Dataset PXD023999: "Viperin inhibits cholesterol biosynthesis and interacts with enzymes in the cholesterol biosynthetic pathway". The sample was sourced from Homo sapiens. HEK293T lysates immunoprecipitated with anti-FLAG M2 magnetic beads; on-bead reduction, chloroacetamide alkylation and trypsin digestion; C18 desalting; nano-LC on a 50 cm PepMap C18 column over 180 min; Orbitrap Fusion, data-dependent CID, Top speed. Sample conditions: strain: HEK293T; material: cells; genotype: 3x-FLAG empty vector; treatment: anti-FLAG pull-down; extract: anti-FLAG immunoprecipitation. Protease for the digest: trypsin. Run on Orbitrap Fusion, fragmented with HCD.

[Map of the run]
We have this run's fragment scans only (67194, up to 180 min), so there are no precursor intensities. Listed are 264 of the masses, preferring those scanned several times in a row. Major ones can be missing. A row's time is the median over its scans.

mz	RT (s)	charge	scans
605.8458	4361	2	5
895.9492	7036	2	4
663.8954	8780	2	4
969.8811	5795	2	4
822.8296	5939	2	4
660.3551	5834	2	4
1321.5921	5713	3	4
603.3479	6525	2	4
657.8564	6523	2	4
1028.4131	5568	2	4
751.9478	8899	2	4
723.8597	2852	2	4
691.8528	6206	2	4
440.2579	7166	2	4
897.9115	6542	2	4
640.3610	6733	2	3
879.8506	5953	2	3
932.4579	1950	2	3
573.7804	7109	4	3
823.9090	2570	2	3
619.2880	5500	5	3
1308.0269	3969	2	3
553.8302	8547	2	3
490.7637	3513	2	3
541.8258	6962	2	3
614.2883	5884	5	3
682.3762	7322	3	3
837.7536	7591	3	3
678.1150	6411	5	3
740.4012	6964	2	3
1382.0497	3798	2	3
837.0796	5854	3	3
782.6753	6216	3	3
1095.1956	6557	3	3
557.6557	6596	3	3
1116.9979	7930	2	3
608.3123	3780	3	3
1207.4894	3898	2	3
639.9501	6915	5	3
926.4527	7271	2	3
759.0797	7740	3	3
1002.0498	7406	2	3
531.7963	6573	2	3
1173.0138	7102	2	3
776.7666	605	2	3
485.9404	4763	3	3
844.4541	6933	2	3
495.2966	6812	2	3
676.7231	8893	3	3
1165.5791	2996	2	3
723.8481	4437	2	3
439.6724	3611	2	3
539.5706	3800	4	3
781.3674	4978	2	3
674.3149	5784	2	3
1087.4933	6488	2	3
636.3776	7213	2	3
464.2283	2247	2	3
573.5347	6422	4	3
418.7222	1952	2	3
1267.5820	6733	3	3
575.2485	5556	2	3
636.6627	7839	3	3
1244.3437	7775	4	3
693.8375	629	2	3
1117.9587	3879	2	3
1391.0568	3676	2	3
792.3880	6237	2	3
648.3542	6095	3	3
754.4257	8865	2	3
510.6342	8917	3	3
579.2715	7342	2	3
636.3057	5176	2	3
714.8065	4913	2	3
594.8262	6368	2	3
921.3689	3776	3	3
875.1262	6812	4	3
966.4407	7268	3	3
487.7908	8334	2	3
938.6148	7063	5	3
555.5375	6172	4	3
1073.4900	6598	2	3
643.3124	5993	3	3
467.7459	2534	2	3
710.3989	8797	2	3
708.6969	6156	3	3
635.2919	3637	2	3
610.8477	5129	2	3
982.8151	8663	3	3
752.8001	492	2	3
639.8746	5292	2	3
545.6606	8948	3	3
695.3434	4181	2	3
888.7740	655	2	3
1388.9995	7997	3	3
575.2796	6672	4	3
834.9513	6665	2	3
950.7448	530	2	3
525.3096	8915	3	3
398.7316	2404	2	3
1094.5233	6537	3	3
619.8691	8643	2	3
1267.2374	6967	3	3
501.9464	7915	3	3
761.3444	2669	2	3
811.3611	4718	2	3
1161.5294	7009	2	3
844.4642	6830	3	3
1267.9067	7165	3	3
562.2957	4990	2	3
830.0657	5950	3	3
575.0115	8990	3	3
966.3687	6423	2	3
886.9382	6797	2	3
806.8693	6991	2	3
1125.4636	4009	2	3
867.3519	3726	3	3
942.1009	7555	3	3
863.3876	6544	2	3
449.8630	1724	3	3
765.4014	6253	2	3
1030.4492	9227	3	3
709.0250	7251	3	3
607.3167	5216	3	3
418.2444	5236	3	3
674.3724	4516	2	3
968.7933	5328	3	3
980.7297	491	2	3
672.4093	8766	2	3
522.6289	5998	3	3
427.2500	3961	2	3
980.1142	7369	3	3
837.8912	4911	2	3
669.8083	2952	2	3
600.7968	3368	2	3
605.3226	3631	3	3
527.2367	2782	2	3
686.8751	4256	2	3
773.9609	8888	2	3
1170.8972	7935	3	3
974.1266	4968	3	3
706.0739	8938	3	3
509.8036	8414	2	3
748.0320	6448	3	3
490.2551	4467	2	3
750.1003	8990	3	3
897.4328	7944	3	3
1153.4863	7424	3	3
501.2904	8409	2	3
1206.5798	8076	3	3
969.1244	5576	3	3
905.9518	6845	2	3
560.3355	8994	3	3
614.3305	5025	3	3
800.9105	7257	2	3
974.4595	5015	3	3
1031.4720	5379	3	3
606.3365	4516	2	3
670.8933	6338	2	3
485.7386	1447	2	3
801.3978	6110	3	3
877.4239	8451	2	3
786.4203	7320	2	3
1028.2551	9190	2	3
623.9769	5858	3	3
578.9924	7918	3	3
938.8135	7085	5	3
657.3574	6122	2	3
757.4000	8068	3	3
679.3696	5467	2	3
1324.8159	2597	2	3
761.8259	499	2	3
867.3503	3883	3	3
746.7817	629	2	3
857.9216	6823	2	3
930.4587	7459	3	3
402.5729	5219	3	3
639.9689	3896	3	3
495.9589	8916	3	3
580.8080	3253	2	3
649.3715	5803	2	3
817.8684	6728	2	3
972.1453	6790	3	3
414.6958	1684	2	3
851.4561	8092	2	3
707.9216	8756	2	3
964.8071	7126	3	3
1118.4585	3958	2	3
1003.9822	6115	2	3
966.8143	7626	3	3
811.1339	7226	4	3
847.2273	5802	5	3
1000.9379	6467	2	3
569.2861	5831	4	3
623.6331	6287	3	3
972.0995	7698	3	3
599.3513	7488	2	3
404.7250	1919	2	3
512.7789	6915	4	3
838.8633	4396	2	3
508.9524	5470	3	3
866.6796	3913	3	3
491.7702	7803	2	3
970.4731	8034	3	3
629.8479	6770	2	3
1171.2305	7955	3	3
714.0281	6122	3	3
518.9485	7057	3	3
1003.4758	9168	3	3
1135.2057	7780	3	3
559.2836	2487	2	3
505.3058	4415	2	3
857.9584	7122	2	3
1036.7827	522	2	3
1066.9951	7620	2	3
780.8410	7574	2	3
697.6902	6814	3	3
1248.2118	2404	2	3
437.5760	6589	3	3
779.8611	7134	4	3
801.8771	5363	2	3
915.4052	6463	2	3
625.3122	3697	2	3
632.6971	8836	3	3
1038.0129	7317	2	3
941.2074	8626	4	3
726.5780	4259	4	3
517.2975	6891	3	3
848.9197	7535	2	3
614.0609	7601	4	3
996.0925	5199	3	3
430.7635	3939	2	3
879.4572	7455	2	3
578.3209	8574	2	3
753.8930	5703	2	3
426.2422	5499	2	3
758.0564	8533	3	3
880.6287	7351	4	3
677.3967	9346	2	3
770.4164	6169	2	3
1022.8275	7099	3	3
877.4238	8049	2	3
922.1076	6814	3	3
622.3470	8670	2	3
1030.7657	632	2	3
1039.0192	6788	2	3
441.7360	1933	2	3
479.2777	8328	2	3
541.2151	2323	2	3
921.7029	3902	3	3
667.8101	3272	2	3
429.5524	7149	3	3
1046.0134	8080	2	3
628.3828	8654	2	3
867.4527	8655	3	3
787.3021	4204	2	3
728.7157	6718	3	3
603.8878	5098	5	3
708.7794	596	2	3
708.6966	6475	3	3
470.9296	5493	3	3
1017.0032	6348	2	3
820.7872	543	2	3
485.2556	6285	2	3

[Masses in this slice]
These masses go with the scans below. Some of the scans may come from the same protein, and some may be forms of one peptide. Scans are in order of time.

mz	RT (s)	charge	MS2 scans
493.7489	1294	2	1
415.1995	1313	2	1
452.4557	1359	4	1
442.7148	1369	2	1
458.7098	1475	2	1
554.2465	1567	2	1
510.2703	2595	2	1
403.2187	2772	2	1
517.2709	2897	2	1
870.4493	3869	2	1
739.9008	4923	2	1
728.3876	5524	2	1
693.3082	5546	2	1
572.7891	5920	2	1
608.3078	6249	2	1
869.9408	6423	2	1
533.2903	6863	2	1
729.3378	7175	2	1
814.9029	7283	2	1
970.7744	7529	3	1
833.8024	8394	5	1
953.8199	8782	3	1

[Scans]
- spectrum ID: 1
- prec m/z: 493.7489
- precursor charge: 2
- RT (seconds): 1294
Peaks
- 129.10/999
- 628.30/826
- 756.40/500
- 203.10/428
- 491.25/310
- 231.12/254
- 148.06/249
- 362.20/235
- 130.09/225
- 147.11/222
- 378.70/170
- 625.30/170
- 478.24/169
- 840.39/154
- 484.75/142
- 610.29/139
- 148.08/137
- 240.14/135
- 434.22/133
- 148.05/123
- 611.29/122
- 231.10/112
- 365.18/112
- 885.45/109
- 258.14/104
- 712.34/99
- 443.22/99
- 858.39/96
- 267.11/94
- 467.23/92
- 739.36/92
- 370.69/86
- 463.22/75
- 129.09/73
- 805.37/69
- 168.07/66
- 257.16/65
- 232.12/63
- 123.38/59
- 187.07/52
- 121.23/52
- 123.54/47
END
Possible peptides: {"TEKHESQK": 0.99}
Peak assignments: 147.11 -> y1+ | 362.20 -> y3+ | 491.25 -> y4+ | 628.30 -> y5+ | 756.40 -> y6+ | 378.70 -> y6++ | 885.45 -> y7+ | 443.22 -> y7++ | 231.10 -> b2+ | 625.30 -> b5+ | 712.34 -> b6+ | 840.39 -> b7+ | 129.10 -> y1-H2O+ | 130.09 -> y1-NH3+ | 257.16 -> y2-H2O+ | 258.14 -> y2-NH3+ | 610.29 -> y5-H2O+ | 611.29 -> y5-NH3+ | 739.36 -> y6-NH3+ | 434.22 -> y7-H2O++ | 478.24 -> b4-H2O+ | 203.10 -> a2+ | 484.75 -> parent-H2O++ | 267.11 -> HE internal

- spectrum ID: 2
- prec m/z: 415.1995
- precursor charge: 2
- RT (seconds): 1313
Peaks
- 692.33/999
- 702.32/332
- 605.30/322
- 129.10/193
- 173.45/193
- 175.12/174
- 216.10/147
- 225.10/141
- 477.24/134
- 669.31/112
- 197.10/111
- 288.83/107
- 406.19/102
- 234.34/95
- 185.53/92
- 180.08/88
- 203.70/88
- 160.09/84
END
Possible peptides: {"HSQSSQR": 0.99}
Peak assignments: 175.12 -> y1+ | 477.24 -> y4+ | 605.30 -> y5+ | 692.33 -> y6+ | 225.10 -> b2+ | 197.10 -> a2+ | 216.10 -> SQ internal

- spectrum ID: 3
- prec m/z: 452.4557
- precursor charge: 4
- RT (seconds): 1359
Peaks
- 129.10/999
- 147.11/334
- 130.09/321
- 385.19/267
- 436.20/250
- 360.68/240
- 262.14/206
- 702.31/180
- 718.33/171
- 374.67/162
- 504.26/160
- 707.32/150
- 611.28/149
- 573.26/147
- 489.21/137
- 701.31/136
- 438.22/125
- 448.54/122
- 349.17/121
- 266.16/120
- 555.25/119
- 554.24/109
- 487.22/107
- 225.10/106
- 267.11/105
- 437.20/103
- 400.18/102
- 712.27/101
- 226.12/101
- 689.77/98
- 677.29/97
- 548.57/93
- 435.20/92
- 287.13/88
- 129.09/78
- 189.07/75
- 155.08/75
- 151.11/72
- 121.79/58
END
Possible peptides: {"HKSEEHNDKEHSSDK": 0.99}
Peak assignments: 147.11 -> y1+ | 262.14 -> y2+ | 349.17 -> y3+ | 436.20 -> y4+ | 573.26 -> y5+ | 287.13 -> y5++ | 702.31 -> y6+ | 266.16 -> b2+ | 611.28 -> b5+ | 374.67 -> b6++ | 489.21 -> b8++ | 554.24 -> b14+++ | 129.10 -> y1-H2O+ | 130.09 -> y1-NH3+ | 555.25 -> y5-H2O+

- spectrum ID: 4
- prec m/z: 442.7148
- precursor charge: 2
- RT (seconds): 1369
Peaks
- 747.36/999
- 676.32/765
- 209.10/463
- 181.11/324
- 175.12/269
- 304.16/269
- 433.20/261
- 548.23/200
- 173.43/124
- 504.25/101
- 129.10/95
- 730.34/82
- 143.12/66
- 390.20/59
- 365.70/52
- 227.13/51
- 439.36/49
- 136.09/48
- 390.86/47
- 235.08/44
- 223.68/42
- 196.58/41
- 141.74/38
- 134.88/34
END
Possible peptides: {"HAKDEER": 0.99}
Peak assignments: 175.12 -> y1+ | 304.16 -> y2+ | 433.20 -> y3+ | 548.23 -> y4+ | 676.32 -> y5+ | 747.36 -> y6+ | 209.10 -> b2+ | 730.34 -> y6-NH3+ | 181.11 -> a2+

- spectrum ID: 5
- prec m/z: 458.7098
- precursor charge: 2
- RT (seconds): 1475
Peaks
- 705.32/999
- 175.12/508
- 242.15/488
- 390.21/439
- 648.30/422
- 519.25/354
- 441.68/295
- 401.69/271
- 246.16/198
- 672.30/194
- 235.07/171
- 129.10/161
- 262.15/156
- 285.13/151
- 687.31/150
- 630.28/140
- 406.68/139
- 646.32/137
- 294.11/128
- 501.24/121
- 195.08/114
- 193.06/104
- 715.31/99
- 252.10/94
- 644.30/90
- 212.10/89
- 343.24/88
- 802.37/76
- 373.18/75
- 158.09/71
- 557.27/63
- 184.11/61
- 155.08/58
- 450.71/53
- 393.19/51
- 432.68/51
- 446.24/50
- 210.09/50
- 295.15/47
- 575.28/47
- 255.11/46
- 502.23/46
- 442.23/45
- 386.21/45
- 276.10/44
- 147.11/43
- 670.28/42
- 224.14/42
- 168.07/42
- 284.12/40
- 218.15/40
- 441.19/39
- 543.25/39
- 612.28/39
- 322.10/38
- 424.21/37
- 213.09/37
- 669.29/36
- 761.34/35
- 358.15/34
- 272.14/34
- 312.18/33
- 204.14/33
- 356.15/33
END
Possible peptides: {"NPGEEQSR": 0.99}
Peak assignments: 175.12 -> y1+ | 262.15 -> y2+ | 390.21 -> y3+ | 519.25 -> y4+ | 648.30 -> y5+ | 705.32 -> y6+ | 802.37 -> y7+ | 401.69 -> y7++ | 212.10 -> b2+ | 158.09 -> y1-NH3+ | 373.18 -> y3-NH3+ | 501.24 -> y4-H2O+ | 630.28 -> y5-H2O+ | 687.31 -> y6-H2O+ | 195.08 -> b2-NH3+ | 252.10 -> b3-NH3+ | 184.11 -> a2+ | 155.08 -> PG internal | 284.12 -> PGE internal

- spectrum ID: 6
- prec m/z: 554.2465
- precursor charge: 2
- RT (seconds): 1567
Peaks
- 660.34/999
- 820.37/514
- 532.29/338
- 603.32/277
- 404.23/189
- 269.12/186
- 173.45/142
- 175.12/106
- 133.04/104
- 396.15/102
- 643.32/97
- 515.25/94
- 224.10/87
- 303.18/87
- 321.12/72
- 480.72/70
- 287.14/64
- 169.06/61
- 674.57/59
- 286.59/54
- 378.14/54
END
Possible peptides: {"EGTC(+57.02)GAQTQR": 0.99}
Peak assignments: 175.12 -> y1+ | 303.18 -> y2+ | 404.23 -> y3+ | 532.29 -> y4+ | 603.32 -> y5+ | 660.34 -> y6+ | 820.37 -> y7+ | 480.72 -> y9-H2O++ | 169.06 -> b2-H2O+ | 133.04 -> imm. C(cam)

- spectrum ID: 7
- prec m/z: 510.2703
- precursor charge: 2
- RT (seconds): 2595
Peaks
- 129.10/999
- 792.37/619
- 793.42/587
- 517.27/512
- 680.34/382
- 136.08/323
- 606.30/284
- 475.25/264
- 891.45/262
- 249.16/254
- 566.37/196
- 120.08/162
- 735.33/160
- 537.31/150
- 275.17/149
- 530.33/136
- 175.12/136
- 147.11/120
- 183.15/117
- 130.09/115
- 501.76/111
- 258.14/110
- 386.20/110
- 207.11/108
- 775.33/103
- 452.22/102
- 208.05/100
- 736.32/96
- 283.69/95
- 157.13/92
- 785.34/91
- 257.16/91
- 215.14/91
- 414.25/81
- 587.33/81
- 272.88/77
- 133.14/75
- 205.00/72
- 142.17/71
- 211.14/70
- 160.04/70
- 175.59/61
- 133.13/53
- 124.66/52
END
Possible peptides: {"KVWMAEQK": 0.99}
Peak assignments: 147.11 -> y1+ | 275.17 -> y2+ | 475.25 -> y4+ | 606.30 -> y5+ | 792.37 -> y6+ | 891.45 -> y7+ | 414.25 -> b3+ | 129.10 -> y1-H2O+ | 130.09 -> y1-NH3+ | 257.16 -> y2-H2O+ | 258.14 -> y2-NH3+ | 386.20 -> y3-H2O+ | 775.33 -> y6-NH3+ | 211.14 -> b2-NH3+ | 501.76 -> parent-NH3++

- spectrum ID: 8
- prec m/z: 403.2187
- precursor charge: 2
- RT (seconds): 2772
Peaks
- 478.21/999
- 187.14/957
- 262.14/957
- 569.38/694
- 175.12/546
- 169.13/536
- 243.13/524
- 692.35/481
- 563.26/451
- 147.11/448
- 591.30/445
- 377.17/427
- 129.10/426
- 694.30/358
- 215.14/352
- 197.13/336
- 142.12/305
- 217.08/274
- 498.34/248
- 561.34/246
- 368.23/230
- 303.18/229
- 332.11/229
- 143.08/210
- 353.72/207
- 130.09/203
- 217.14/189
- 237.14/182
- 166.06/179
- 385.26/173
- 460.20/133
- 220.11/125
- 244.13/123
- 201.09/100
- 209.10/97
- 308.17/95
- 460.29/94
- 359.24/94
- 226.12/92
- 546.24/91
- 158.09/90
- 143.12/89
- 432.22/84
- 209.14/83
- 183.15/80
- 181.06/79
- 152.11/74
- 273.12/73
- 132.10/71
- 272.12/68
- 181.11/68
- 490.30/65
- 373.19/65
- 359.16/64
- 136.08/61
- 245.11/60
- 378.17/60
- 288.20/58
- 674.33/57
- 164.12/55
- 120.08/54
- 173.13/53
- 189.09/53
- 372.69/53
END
Possible peptides: {"ESDLTLK": 0.40, "LTSELDK": 0.10}
More than one peptide fits the precursor and some of the fragments.
Peak assignments (first sequence): 147.11 -> y1+ | 217.08 -> b2+ | 332.11 -> b3+ | 546.24 -> b5+ | 129.10 -> y1-H2O+ | 130.09 -> y1-NH3+ | 189.09 -> a2+

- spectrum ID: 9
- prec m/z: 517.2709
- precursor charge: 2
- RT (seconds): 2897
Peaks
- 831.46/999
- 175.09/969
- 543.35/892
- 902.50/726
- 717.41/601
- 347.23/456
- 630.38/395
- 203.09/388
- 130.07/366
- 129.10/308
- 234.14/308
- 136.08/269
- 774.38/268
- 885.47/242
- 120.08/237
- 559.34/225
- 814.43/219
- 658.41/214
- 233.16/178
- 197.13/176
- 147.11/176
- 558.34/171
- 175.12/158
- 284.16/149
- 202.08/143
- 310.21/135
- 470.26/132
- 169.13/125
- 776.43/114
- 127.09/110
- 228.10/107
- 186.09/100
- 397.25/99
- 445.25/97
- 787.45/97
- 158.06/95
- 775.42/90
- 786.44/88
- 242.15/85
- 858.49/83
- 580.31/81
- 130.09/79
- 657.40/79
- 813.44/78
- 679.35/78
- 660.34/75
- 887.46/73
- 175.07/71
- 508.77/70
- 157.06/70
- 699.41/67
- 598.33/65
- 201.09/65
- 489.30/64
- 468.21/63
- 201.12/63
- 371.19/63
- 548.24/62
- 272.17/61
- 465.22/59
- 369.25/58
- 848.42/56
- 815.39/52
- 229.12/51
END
Possible peptides: {"MANSSPVLSK": 0.99}
Peak assignments: 147.11 -> y1+ | 234.14 -> y2+ | 347.23 -> y3+ | 543.35 -> y5+ | 630.38 -> y6+ | 717.41 -> y7+ | 831.46 -> y8+ | 902.50 -> y9+ | 203.09 -> b2+ | 129.10 -> y1-H2O+ | 130.09 -> y1-NH3+ | 699.41 -> y7-H2O+ | 813.44 -> y8-H2O+ | 814.43 -> y8-NH3+ | 885.47 -> y9-NH3+ | 175.09 -> a2+ | 169.13 -> PV-CO internal | 186.09 -> AN internal | 197.13 -> PV internal | 201.12 -> LS internal | 202.08 -> NS internal | 284.16 -> SPV internal | 310.21 -> PVL internal | 371.19 -> SSPV internal | 397.25 -> SPVL internal

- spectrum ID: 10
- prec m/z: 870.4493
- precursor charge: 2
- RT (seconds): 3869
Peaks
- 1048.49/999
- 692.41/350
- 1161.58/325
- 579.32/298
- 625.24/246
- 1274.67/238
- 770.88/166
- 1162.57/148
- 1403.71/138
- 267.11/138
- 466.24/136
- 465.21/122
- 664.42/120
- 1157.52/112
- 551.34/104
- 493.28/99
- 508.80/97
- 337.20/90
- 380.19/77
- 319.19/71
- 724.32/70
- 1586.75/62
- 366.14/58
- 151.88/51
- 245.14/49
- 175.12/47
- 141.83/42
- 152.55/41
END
Possible peptides: {"KAHEILPNLVC(+57.02)C(+57.02)SAK": 0.99}
Peak assignments: 465.21 -> y4+ | 625.24 -> y5+ | 724.32 -> y6+ | 1048.49 -> y9+ | 1161.58 -> y10+ | 1274.67 -> y11+ | 1403.71 -> y12+ | 770.88 -> y13++ | 337.20 -> b3+ | 466.24 -> b4+ | 579.32 -> b5+ | 692.41 -> b6+ | 508.80 -> b9++ | 319.19 -> b3-H2O+ | 664.42 -> a6+ | 267.11 -> HE internal | 380.19 -> HEI internal | 493.28 -> HEIL internal

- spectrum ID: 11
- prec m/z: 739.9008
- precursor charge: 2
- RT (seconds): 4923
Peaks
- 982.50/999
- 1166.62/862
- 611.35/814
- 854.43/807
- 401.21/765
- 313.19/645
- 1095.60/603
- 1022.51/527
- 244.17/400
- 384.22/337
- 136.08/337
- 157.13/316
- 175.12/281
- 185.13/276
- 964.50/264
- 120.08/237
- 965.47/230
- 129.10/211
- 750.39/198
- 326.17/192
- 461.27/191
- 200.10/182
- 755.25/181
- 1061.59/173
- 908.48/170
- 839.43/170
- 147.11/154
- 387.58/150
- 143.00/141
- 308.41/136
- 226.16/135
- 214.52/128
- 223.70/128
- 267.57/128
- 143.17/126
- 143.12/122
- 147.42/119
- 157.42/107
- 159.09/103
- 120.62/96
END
Possible peptides: {"ALQALQNEPIPER": 0.99}
Peak assignments: 175.12 -> y1+ | 401.21 -> y3+ | 611.35 -> y5+ | 854.43 -> y7+ | 982.50 -> y8+ | 1095.60 -> y9+ | 1166.62 -> y10+ | 185.13 -> b2+ | 313.19 -> b3+ | 384.22 -> b4+ | 964.50 -> y8-H2O+ | 965.47 -> y8-NH3+ | 157.13 -> a2+ | 200.10 -> QA internal

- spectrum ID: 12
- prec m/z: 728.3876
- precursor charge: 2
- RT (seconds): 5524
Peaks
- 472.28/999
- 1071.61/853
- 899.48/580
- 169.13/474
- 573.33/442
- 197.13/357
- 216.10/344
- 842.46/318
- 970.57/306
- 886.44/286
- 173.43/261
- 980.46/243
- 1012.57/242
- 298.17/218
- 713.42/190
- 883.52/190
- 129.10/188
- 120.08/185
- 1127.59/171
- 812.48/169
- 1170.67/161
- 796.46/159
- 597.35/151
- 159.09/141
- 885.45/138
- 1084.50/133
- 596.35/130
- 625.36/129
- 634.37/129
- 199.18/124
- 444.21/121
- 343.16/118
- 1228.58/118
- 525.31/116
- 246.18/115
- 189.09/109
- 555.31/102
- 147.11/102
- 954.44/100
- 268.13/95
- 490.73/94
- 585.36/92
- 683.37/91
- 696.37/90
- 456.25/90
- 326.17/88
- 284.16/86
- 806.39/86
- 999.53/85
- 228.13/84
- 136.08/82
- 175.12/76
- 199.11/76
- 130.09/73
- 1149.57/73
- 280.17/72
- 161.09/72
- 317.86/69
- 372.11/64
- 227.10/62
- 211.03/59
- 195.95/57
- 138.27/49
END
Possible peptides: {"TNLDLGPTAPSLEK": 0.99}
Peak assignments: 147.11 -> y1+ | 573.33 -> y5+ | 842.46 -> y8+ | 899.48 -> y9+ | 1012.57 -> y10+ | 1127.59 -> y11+ | 216.10 -> b2+ | 444.21 -> b4+ | 129.10 -> y1-H2O+ | 130.09 -> y1-NH3+ | 555.31 -> y5-H2O+ | 280.17 -> PSL-H2O internal | 298.17 -> PSL internal | 343.16 -> NLD internal | 456.25 -> NLDL internal
Probable second peptide in the scan: STPVTSAVQIPEVK/2 at m/z 728.41, with 189.09 -> b2+ | 246.18 -> y2+ | 472.28 -> y4+ | 585.36 -> y5+ | 713.42 -> y6+ | 812.48 -> y7+ | 883.52 -> y8+ | 1071.61 -> y10+ | 1170.67 -> y11+

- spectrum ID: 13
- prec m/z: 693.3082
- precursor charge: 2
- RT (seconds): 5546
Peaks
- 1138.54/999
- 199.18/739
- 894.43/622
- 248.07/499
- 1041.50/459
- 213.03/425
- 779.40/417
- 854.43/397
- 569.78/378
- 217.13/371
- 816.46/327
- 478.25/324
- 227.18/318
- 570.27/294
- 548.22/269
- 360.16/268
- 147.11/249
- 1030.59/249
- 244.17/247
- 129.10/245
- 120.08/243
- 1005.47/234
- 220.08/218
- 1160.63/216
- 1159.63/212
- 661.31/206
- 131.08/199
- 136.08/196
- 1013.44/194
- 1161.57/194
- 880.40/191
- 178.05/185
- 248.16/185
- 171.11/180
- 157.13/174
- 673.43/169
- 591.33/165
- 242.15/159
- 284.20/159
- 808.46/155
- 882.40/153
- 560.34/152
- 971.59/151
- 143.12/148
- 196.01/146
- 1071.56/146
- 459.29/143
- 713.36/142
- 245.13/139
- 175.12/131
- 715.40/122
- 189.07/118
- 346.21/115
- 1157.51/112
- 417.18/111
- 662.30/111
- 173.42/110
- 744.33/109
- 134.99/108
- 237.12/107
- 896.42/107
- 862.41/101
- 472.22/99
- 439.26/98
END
Possible peptides: {"SC(+57.02)PFDGMITETK": 0.99}
Peak assignments: 147.11 -> y1+ | 248.16 -> y2+ | 478.25 -> y4+ | 591.33 -> y5+ | 779.40 -> y7+ | 894.43 -> y8+ | 1041.50 -> y9+ | 1138.54 -> y10+ | 569.78 -> y10++ | 248.07 -> b2+ | 129.10 -> y1-H2O+ | 220.08 -> a2+ | 360.16 -> PFD internal | 417.18 -> PFDG internal | 548.22 -> PFDGM internal | 661.31 -> PFDGMI internal | 120.08 -> imm. F

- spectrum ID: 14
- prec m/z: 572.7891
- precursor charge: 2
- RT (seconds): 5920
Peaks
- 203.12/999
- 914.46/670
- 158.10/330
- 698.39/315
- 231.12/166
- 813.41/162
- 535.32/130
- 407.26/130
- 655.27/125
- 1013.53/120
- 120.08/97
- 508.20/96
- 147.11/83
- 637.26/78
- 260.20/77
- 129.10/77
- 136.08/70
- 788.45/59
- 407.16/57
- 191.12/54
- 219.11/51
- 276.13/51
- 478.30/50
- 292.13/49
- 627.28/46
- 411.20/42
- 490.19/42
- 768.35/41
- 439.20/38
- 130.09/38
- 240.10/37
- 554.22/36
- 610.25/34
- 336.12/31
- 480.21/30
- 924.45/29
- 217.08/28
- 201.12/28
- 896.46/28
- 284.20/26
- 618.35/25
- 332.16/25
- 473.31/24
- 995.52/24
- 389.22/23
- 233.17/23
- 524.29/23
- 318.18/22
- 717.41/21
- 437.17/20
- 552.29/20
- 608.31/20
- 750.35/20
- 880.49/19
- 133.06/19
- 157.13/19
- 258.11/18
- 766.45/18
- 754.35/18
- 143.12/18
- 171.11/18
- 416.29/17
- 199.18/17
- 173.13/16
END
Possible peptides: {"MVTDYGAFIK": 0.99}
Peak assignments: 147.11 -> y1+ | 260.20 -> y2+ | 407.26 -> y3+ | 478.30 -> y4+ | 535.32 -> y5+ | 698.39 -> y6+ | 813.41 -> y7+ | 914.46 -> y8+ | 1013.53 -> y9+ | 231.12 -> b2+ | 332.16 -> b3+ | 610.25 -> b5+ | 129.10 -> y1-H2O+ | 130.09 -> y1-NH3+ | 896.46 -> y8-H2O+ | 995.52 -> y9-H2O+ | 203.12 -> a2+ | 173.13 -> VT-CO internal | 191.12 -> AF-CO internal | 201.12 -> VT internal | 217.08 -> TD internal | 219.11 -> AF internal | 276.13 -> GAF internal | 292.13 -> YGA internal | 336.12 -> DYG internal | 389.22 -> GAFI internal | 437.17 -> TDYG internal | 439.20 -> YGAF internal | 120.08 -> imm. F | 136.08 -> imm. Y

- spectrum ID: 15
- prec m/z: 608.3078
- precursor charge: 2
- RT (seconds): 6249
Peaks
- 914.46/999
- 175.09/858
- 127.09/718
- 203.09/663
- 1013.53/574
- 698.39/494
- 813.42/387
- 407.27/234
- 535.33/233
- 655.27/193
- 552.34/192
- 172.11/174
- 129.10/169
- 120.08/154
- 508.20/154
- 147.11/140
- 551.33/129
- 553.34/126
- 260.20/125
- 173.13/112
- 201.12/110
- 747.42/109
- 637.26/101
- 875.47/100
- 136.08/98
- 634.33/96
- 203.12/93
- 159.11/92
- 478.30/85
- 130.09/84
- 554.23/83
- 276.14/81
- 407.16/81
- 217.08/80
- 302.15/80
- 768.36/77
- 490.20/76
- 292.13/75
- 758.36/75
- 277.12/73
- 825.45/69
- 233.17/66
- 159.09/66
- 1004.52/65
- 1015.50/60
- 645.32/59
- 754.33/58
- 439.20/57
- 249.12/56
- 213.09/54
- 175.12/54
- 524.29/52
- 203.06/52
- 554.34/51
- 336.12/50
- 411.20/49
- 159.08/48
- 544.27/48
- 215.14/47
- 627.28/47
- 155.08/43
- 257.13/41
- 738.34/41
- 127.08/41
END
Against scan 14, this peptide measures about 71.04 Da heavier. Shared peaks include scan 14's y2+, y3+, y4+, y5+, y6+, y7+, y8+ and y9+. Moved by the same mass: that scan's b2+ to 302.15 (b3+ here).
Possible peptides: {"AMVTDYGAFIK": 0.99}
Peak assignments: 147.11 -> y1+ | 260.20 -> y2+ | 407.27 -> y3+ | 478.30 -> y4+ | 535.33 -> y5+ | 698.39 -> y6+ | 813.42 -> y7+ | 914.46 -> y8+ | 1013.53 -> y9+ | 203.09 -> b2+ | 302.15 -> b3+ | 129.10 -> y1-H2O+ | 130.09 -> y1-NH3+ | 175.09 -> a2+ | 173.13 -> VT-CO internal | 201.12 -> VT internal | 217.08 -> TD internal | 276.14 -> GAF internal | 292.13 -> YGA internal | 336.12 -> DYG internal | 407.16 -> DYGA internal | 439.20 -> YGAF internal | 120.08 -> imm. F | 136.08 -> imm. Y

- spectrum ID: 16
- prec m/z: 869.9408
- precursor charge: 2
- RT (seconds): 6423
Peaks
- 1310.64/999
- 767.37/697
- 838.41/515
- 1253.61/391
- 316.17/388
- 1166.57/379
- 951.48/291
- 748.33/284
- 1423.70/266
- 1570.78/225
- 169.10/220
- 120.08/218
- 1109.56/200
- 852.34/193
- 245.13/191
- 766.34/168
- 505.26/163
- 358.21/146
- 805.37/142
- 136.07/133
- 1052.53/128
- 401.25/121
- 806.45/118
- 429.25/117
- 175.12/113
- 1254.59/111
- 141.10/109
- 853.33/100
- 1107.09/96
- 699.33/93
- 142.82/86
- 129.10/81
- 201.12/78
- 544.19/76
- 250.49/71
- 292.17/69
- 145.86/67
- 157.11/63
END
Possible peptides: {"APFLGSGGTIAPSSFSSR": 0.99}
Peak assignments: 175.12 -> y1+ | 767.37 -> y7+ | 838.41 -> y8+ | 951.48 -> y9+ | 1052.53 -> y10+ | 1109.56 -> y11+ | 1166.57 -> y12+ | 1253.61 -> y13+ | 1310.64 -> y14+ | 1423.70 -> y15+ | 1570.78 -> y16+ | 169.10 -> b2+ | 316.17 -> b3+ | 429.25 -> b4+ | 157.11 -> y1-H2O+ | 245.13 -> y2-NH3+ | 141.10 -> a2+ | 358.21 -> PFL internal | 120.08 -> imm. F

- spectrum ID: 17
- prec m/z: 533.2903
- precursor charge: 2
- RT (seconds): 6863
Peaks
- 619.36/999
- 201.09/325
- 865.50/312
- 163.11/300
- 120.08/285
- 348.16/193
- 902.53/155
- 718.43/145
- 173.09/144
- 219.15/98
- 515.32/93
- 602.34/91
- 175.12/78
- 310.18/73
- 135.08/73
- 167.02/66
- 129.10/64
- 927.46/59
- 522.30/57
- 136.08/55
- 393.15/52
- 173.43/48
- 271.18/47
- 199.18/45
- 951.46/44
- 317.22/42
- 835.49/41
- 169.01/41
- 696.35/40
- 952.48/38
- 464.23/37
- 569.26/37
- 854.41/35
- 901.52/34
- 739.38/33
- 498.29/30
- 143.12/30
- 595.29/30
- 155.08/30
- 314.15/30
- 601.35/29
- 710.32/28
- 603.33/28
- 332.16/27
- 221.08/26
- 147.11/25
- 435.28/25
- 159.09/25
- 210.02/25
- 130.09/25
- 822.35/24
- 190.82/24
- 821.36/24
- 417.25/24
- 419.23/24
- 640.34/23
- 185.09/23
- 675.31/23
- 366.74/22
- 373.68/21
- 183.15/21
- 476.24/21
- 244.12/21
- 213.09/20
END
Possible peptides: {"AEFVPSFLR": 0.99}
Peak assignments: 175.12 -> y1+ | 435.28 -> y3+ | 522.30 -> y4+ | 619.36 -> y5+ | 310.18 -> y5++ | 718.43 -> y6+ | 865.50 -> y7+ | 201.09 -> b2+ | 348.16 -> b3+ | 271.18 -> y2-NH3+ | 601.35 -> y5-H2O+ | 602.34 -> y5-NH3+ | 173.09 -> a2+ | 185.09 -> PS internal | 314.15 -> PSF-H2O internal | 332.16 -> PSF internal | 120.08 -> imm. F

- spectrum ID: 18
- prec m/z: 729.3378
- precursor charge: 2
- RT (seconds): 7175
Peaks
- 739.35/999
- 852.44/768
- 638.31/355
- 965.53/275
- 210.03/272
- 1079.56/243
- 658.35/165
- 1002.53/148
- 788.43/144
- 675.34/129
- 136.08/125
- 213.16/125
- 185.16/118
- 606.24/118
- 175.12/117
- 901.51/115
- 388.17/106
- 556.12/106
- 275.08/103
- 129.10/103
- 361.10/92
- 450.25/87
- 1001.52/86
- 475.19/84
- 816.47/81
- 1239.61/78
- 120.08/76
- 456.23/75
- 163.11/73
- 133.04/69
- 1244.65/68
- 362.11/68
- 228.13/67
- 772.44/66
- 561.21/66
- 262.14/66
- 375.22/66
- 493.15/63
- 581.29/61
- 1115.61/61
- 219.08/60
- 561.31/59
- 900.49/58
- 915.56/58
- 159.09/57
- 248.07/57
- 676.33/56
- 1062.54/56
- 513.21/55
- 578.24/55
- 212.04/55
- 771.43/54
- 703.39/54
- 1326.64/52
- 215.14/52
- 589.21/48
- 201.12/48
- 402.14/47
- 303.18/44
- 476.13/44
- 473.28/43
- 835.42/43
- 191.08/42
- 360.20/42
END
Possible peptides: {"MSC(+57.02)NLITGMFQR": 0.99}
Peak assignments: 175.12 -> y1+ | 303.18 -> y2+ | 450.25 -> y3+ | 581.29 -> y4+ | 638.31 -> y5+ | 739.35 -> y6+ | 852.44 -> y7+ | 965.53 -> y8+ | 1079.56 -> y9+ | 1239.61 -> y10+ | 1326.64 -> y11+ | 219.08 -> b2+ | 493.15 -> b4+ | 606.24 -> b5+ | 835.42 -> y7-NH3+ | 1062.54 -> y9-NH3+ | 361.10 -> b3-H2O+ | 476.13 -> b4-NH3+ | 589.21 -> b5-NH3+ | 191.08 -> a2+ | 578.24 -> a5+ | 215.14 -> IT internal | 228.13 -> NL internal | 248.07 -> SC(+57.02) internal | 275.08 -> C(+57.02)N internal | 362.11 -> SC(+57.02)N internal | 388.17 -> C(+57.02)NL internal | 475.19 -> SC(+57.02)NL internal | 120.08 -> imm. F | 133.04 -> imm. C(cam)

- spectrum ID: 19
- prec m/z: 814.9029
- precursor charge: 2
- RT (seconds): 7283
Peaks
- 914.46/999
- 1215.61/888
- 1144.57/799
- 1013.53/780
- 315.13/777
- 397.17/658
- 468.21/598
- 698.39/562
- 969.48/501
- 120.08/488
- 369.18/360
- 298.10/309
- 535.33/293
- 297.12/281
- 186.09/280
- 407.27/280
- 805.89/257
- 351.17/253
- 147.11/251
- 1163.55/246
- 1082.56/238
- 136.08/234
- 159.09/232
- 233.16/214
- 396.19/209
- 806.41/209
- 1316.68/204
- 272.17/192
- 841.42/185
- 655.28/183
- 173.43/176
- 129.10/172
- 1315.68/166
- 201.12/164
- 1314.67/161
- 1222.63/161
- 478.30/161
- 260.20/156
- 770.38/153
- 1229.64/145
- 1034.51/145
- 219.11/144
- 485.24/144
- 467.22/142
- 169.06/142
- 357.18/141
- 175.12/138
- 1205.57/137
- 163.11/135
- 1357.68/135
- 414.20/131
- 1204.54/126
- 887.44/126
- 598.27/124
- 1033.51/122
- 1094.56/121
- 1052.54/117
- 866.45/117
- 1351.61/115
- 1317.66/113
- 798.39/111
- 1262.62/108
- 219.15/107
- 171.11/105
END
Against scan 15, this peptide measures about 413.19 Da heavier. Shared peaks include that scan's y1+, y2+, y3+, y4+, y5+, y6+, y8+ and y9+.
Possible peptides: {"QGEVAMVTDYGAFIK": 0.99}
Peak assignments: 147.11 -> y1+ | 260.20 -> y2+ | 407.27 -> y3+ | 478.30 -> y4+ | 535.33 -> y5+ | 698.39 -> y6+ | 914.46 -> y8+ | 1013.53 -> y9+ | 1144.57 -> y10+ | 1215.61 -> y11+ | 1314.67 -> y12+ | 186.09 -> b2+ | 315.13 -> b3+ | 414.20 -> b4+ | 485.24 -> b5+ | 129.10 -> y1-H2O+ | 169.06 -> b2-NH3+ | 297.12 -> b3-H2O+ | 298.10 -> b3-NH3+ | 396.19 -> b4-H2O+ | 397.17 -> b4-NH3+ | 467.22 -> b5-H2O+ | 468.21 -> b5-NH3+ | 598.27 -> b6-H2O+ | 798.39 -> b8-H2O+ | 1204.54 -> b12-H2O+ | 1351.61 -> b13-H2O+ | 805.89 -> parent-H2O++ | 171.11 -> VA internal | 201.12 -> VT internal | 219.11 -> AF internal | 120.08 -> imm. F | 136.08 -> imm. Y | 1315.68 -> y12+ isotope | 1316.68 -> y12+ 2nd isotope

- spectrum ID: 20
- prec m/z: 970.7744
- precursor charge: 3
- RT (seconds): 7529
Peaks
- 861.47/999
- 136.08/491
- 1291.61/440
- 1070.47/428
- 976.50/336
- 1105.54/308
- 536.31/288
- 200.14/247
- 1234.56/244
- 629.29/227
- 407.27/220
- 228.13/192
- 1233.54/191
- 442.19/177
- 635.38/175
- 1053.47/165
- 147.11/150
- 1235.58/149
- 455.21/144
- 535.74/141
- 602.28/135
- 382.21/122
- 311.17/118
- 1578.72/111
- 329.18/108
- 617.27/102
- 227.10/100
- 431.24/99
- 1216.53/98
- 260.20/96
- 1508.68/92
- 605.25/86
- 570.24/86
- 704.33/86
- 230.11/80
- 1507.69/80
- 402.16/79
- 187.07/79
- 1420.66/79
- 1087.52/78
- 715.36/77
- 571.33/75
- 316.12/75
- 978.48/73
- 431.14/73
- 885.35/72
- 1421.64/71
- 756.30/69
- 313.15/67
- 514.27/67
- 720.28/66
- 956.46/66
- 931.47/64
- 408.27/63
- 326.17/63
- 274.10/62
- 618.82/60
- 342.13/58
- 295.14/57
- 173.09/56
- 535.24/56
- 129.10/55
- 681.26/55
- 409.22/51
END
Possible peptides: {"NLTANDPSQEYVASEGEEDPEVEFLK": 0.99}
Peak assignments: 147.11 -> y1+ | 260.20 -> y2+ | 407.27 -> y3+ | 536.31 -> y4+ | 635.38 -> y5+ | 861.47 -> y7+ | 431.24 -> y7++ | 976.50 -> y8+ | 1105.54 -> y9+ | 1291.61 -> y11+ | 1420.66 -> y12+ | 1507.69 -> y13+ | 1578.72 -> y14+ | 228.13 -> b2+ | 329.18 -> b3+ | 514.27 -> b5+ | 629.29 -> b6+ | 1070.47 -> b10+ | 1233.54 -> b11+ | 129.10 -> y1-H2O+ | 1087.52 -> y9-H2O+ | 311.17 -> b3-H2O+ | 382.21 -> b4-H2O+ | 1053.47 -> b10-NH3+ | 1216.53 -> b11-NH3+ | 200.14 -> a2+ | 173.09 -> TA internal | 187.07 -> EG internal | 227.10 -> PE internal | 274.10 -> SEG internal | 295.14 -> PSQ-H2O internal | 313.15 -> PSQ internal | 316.12 -> EGE internal | 326.17 -> PEV internal | 342.13 -> EDP internal | 431.14 -> GEED internal | 442.19 -> PSQE internal | 455.21 -> PEVE internal | 602.28 -> PEVEF internal | 704.33 -> PSQEYV internal | 136.08 -> imm. Y | 1234.56 -> b11+ isotope | 1508.68 -> y13+ isotope

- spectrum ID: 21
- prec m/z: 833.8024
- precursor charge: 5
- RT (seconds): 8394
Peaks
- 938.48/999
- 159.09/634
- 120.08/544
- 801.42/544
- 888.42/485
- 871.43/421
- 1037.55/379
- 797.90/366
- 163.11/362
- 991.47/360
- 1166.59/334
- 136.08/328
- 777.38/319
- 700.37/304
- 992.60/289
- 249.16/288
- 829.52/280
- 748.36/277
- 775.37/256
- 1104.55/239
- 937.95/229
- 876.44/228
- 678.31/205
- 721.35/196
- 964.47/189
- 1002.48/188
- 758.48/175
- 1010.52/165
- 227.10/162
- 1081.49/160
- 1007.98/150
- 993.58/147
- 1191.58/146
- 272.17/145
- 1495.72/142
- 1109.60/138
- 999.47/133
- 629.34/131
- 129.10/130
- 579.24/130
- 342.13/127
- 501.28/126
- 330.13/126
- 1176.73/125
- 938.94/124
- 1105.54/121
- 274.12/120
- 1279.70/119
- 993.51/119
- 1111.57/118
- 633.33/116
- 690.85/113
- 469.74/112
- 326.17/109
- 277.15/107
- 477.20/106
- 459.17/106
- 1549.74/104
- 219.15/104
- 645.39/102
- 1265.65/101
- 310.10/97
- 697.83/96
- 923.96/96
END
Possible peptides: {"NLVGETNEETSMRNPDRPTHLSLVSAPEVEDDSLERK": 0.30}
Peak assignments: 991.47 -> y8+ | 1111.57 -> y20++ | 129.10 -> y1-H2O+

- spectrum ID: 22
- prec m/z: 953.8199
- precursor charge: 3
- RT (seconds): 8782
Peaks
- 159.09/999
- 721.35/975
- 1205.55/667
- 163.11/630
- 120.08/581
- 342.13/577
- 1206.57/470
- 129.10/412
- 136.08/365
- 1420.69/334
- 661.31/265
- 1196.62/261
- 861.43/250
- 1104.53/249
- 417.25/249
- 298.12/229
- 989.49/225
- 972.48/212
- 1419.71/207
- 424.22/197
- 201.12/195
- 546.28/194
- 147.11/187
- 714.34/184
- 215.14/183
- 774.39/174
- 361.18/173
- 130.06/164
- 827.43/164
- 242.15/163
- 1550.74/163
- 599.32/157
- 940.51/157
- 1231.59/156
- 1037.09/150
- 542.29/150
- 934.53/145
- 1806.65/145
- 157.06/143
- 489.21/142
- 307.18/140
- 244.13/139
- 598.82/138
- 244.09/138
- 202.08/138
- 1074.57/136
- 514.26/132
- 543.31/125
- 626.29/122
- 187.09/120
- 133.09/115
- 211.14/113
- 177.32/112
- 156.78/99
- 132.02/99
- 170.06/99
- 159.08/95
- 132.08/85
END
Possible peptides: {"GKQDIGDILQQIMTITDQSLDEAQAK": 0.99}
Peak assignments: 147.11 -> y1+ | 417.25 -> y4+ | 546.28 -> y5+ | 661.31 -> y6+ | 774.39 -> y7+ | 861.43 -> y8+ | 989.49 -> y9+ | 1104.53 -> y10+ | 1205.55 -> y11+ | 1419.71 -> y13+ | 1550.74 -> y14+ | 542.29 -> b5+ | 599.32 -> b6+ | 714.34 -> b7+ | 827.43 -> b8+ | 940.51 -> b9+ | 1196.62 -> b11+ | 598.82 -> b11++ | 129.10 -> y1-H2O+ | 201.12 -> y2-NH3+ | 972.48 -> y9-NH3+

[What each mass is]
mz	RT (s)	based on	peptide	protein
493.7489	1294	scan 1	TEKHESQK	CTTN
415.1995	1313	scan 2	HSQSSQR	MMS19
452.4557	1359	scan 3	HKSEEHNDKEHSSDK	RSRC2
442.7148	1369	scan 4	HAKDEER	CWC25
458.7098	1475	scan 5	NPGEEQSR	CIR1
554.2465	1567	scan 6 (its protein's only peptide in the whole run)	EGTC(+57.02)GAQTQR	MDK (rests on one peptide)
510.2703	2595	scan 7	KVWMAEQK	CIR1
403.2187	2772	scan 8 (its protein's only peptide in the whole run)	ESDLTLK (only a guess)	PLXNA4, if the peptide is right (rests on one peptide)
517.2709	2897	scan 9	MANSSPVLSK	CWC25
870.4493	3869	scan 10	KAHEILPNLVC(+57.02)C(+57.02)SAK	CCT8
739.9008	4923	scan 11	ALQALQNEPIPER	STAU2
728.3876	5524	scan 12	TNLDLGPTAPSLEK	KMT2A
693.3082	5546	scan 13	SC(+57.02)PFDGMITETK	CCT8
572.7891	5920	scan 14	MVTDYGAFIK	ZCCHC17
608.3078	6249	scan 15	AMVTDYGAFIK	ZCCHC17
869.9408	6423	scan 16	APFLGSGGTIAPSSFSSR	NEK1
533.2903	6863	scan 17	AEFVPSFLR	GSPT1 (or a close relative)
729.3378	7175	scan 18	MSC(+57.02)NLITGMFQR	EEF1G
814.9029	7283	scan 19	QGEVAMVTDYGAFIK	ZCCHC17
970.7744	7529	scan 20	NLTANDPSQEYVASEGEEDPEVEFLK	CIR1
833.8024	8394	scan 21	NLVGETNEETSMRNPDRPTHLSLVSAPEVEDDSLERK (only a guess)	-
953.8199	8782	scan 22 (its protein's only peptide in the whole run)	GKQDIGDILQQIMTITDQSLDEAQAK	PBX2 (rests on one peptide)

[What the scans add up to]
- Scans 4 and 9: 2 peptides of Pre-mRNA-splicing factor CWC25 homolog (CWC25, Q9NXE8). These scans cover residues 214-223 and 366-372 of its 425 residues.
- Scans 5, 7 and 20: 3 peptides of Corepressor interacting with RBPJ 1 (CIR1, Q86X95). These scans cover residues 24-31, 189-214 and 410-417 of its 450 residues.
- Scans 10 and 13: 2 peptides of T-complex protein 1 subunit theta (CCT8, P50990). These scans cover residues 138-152 and 243-254 of its 548 residues.
- Scans 14, 15 and 19: 3 peptides of Zinc finger CCHC domain-containing protein 17 (ZCCHC17, Q9NP64). These scans cover residues 20-34 of its 241 residues.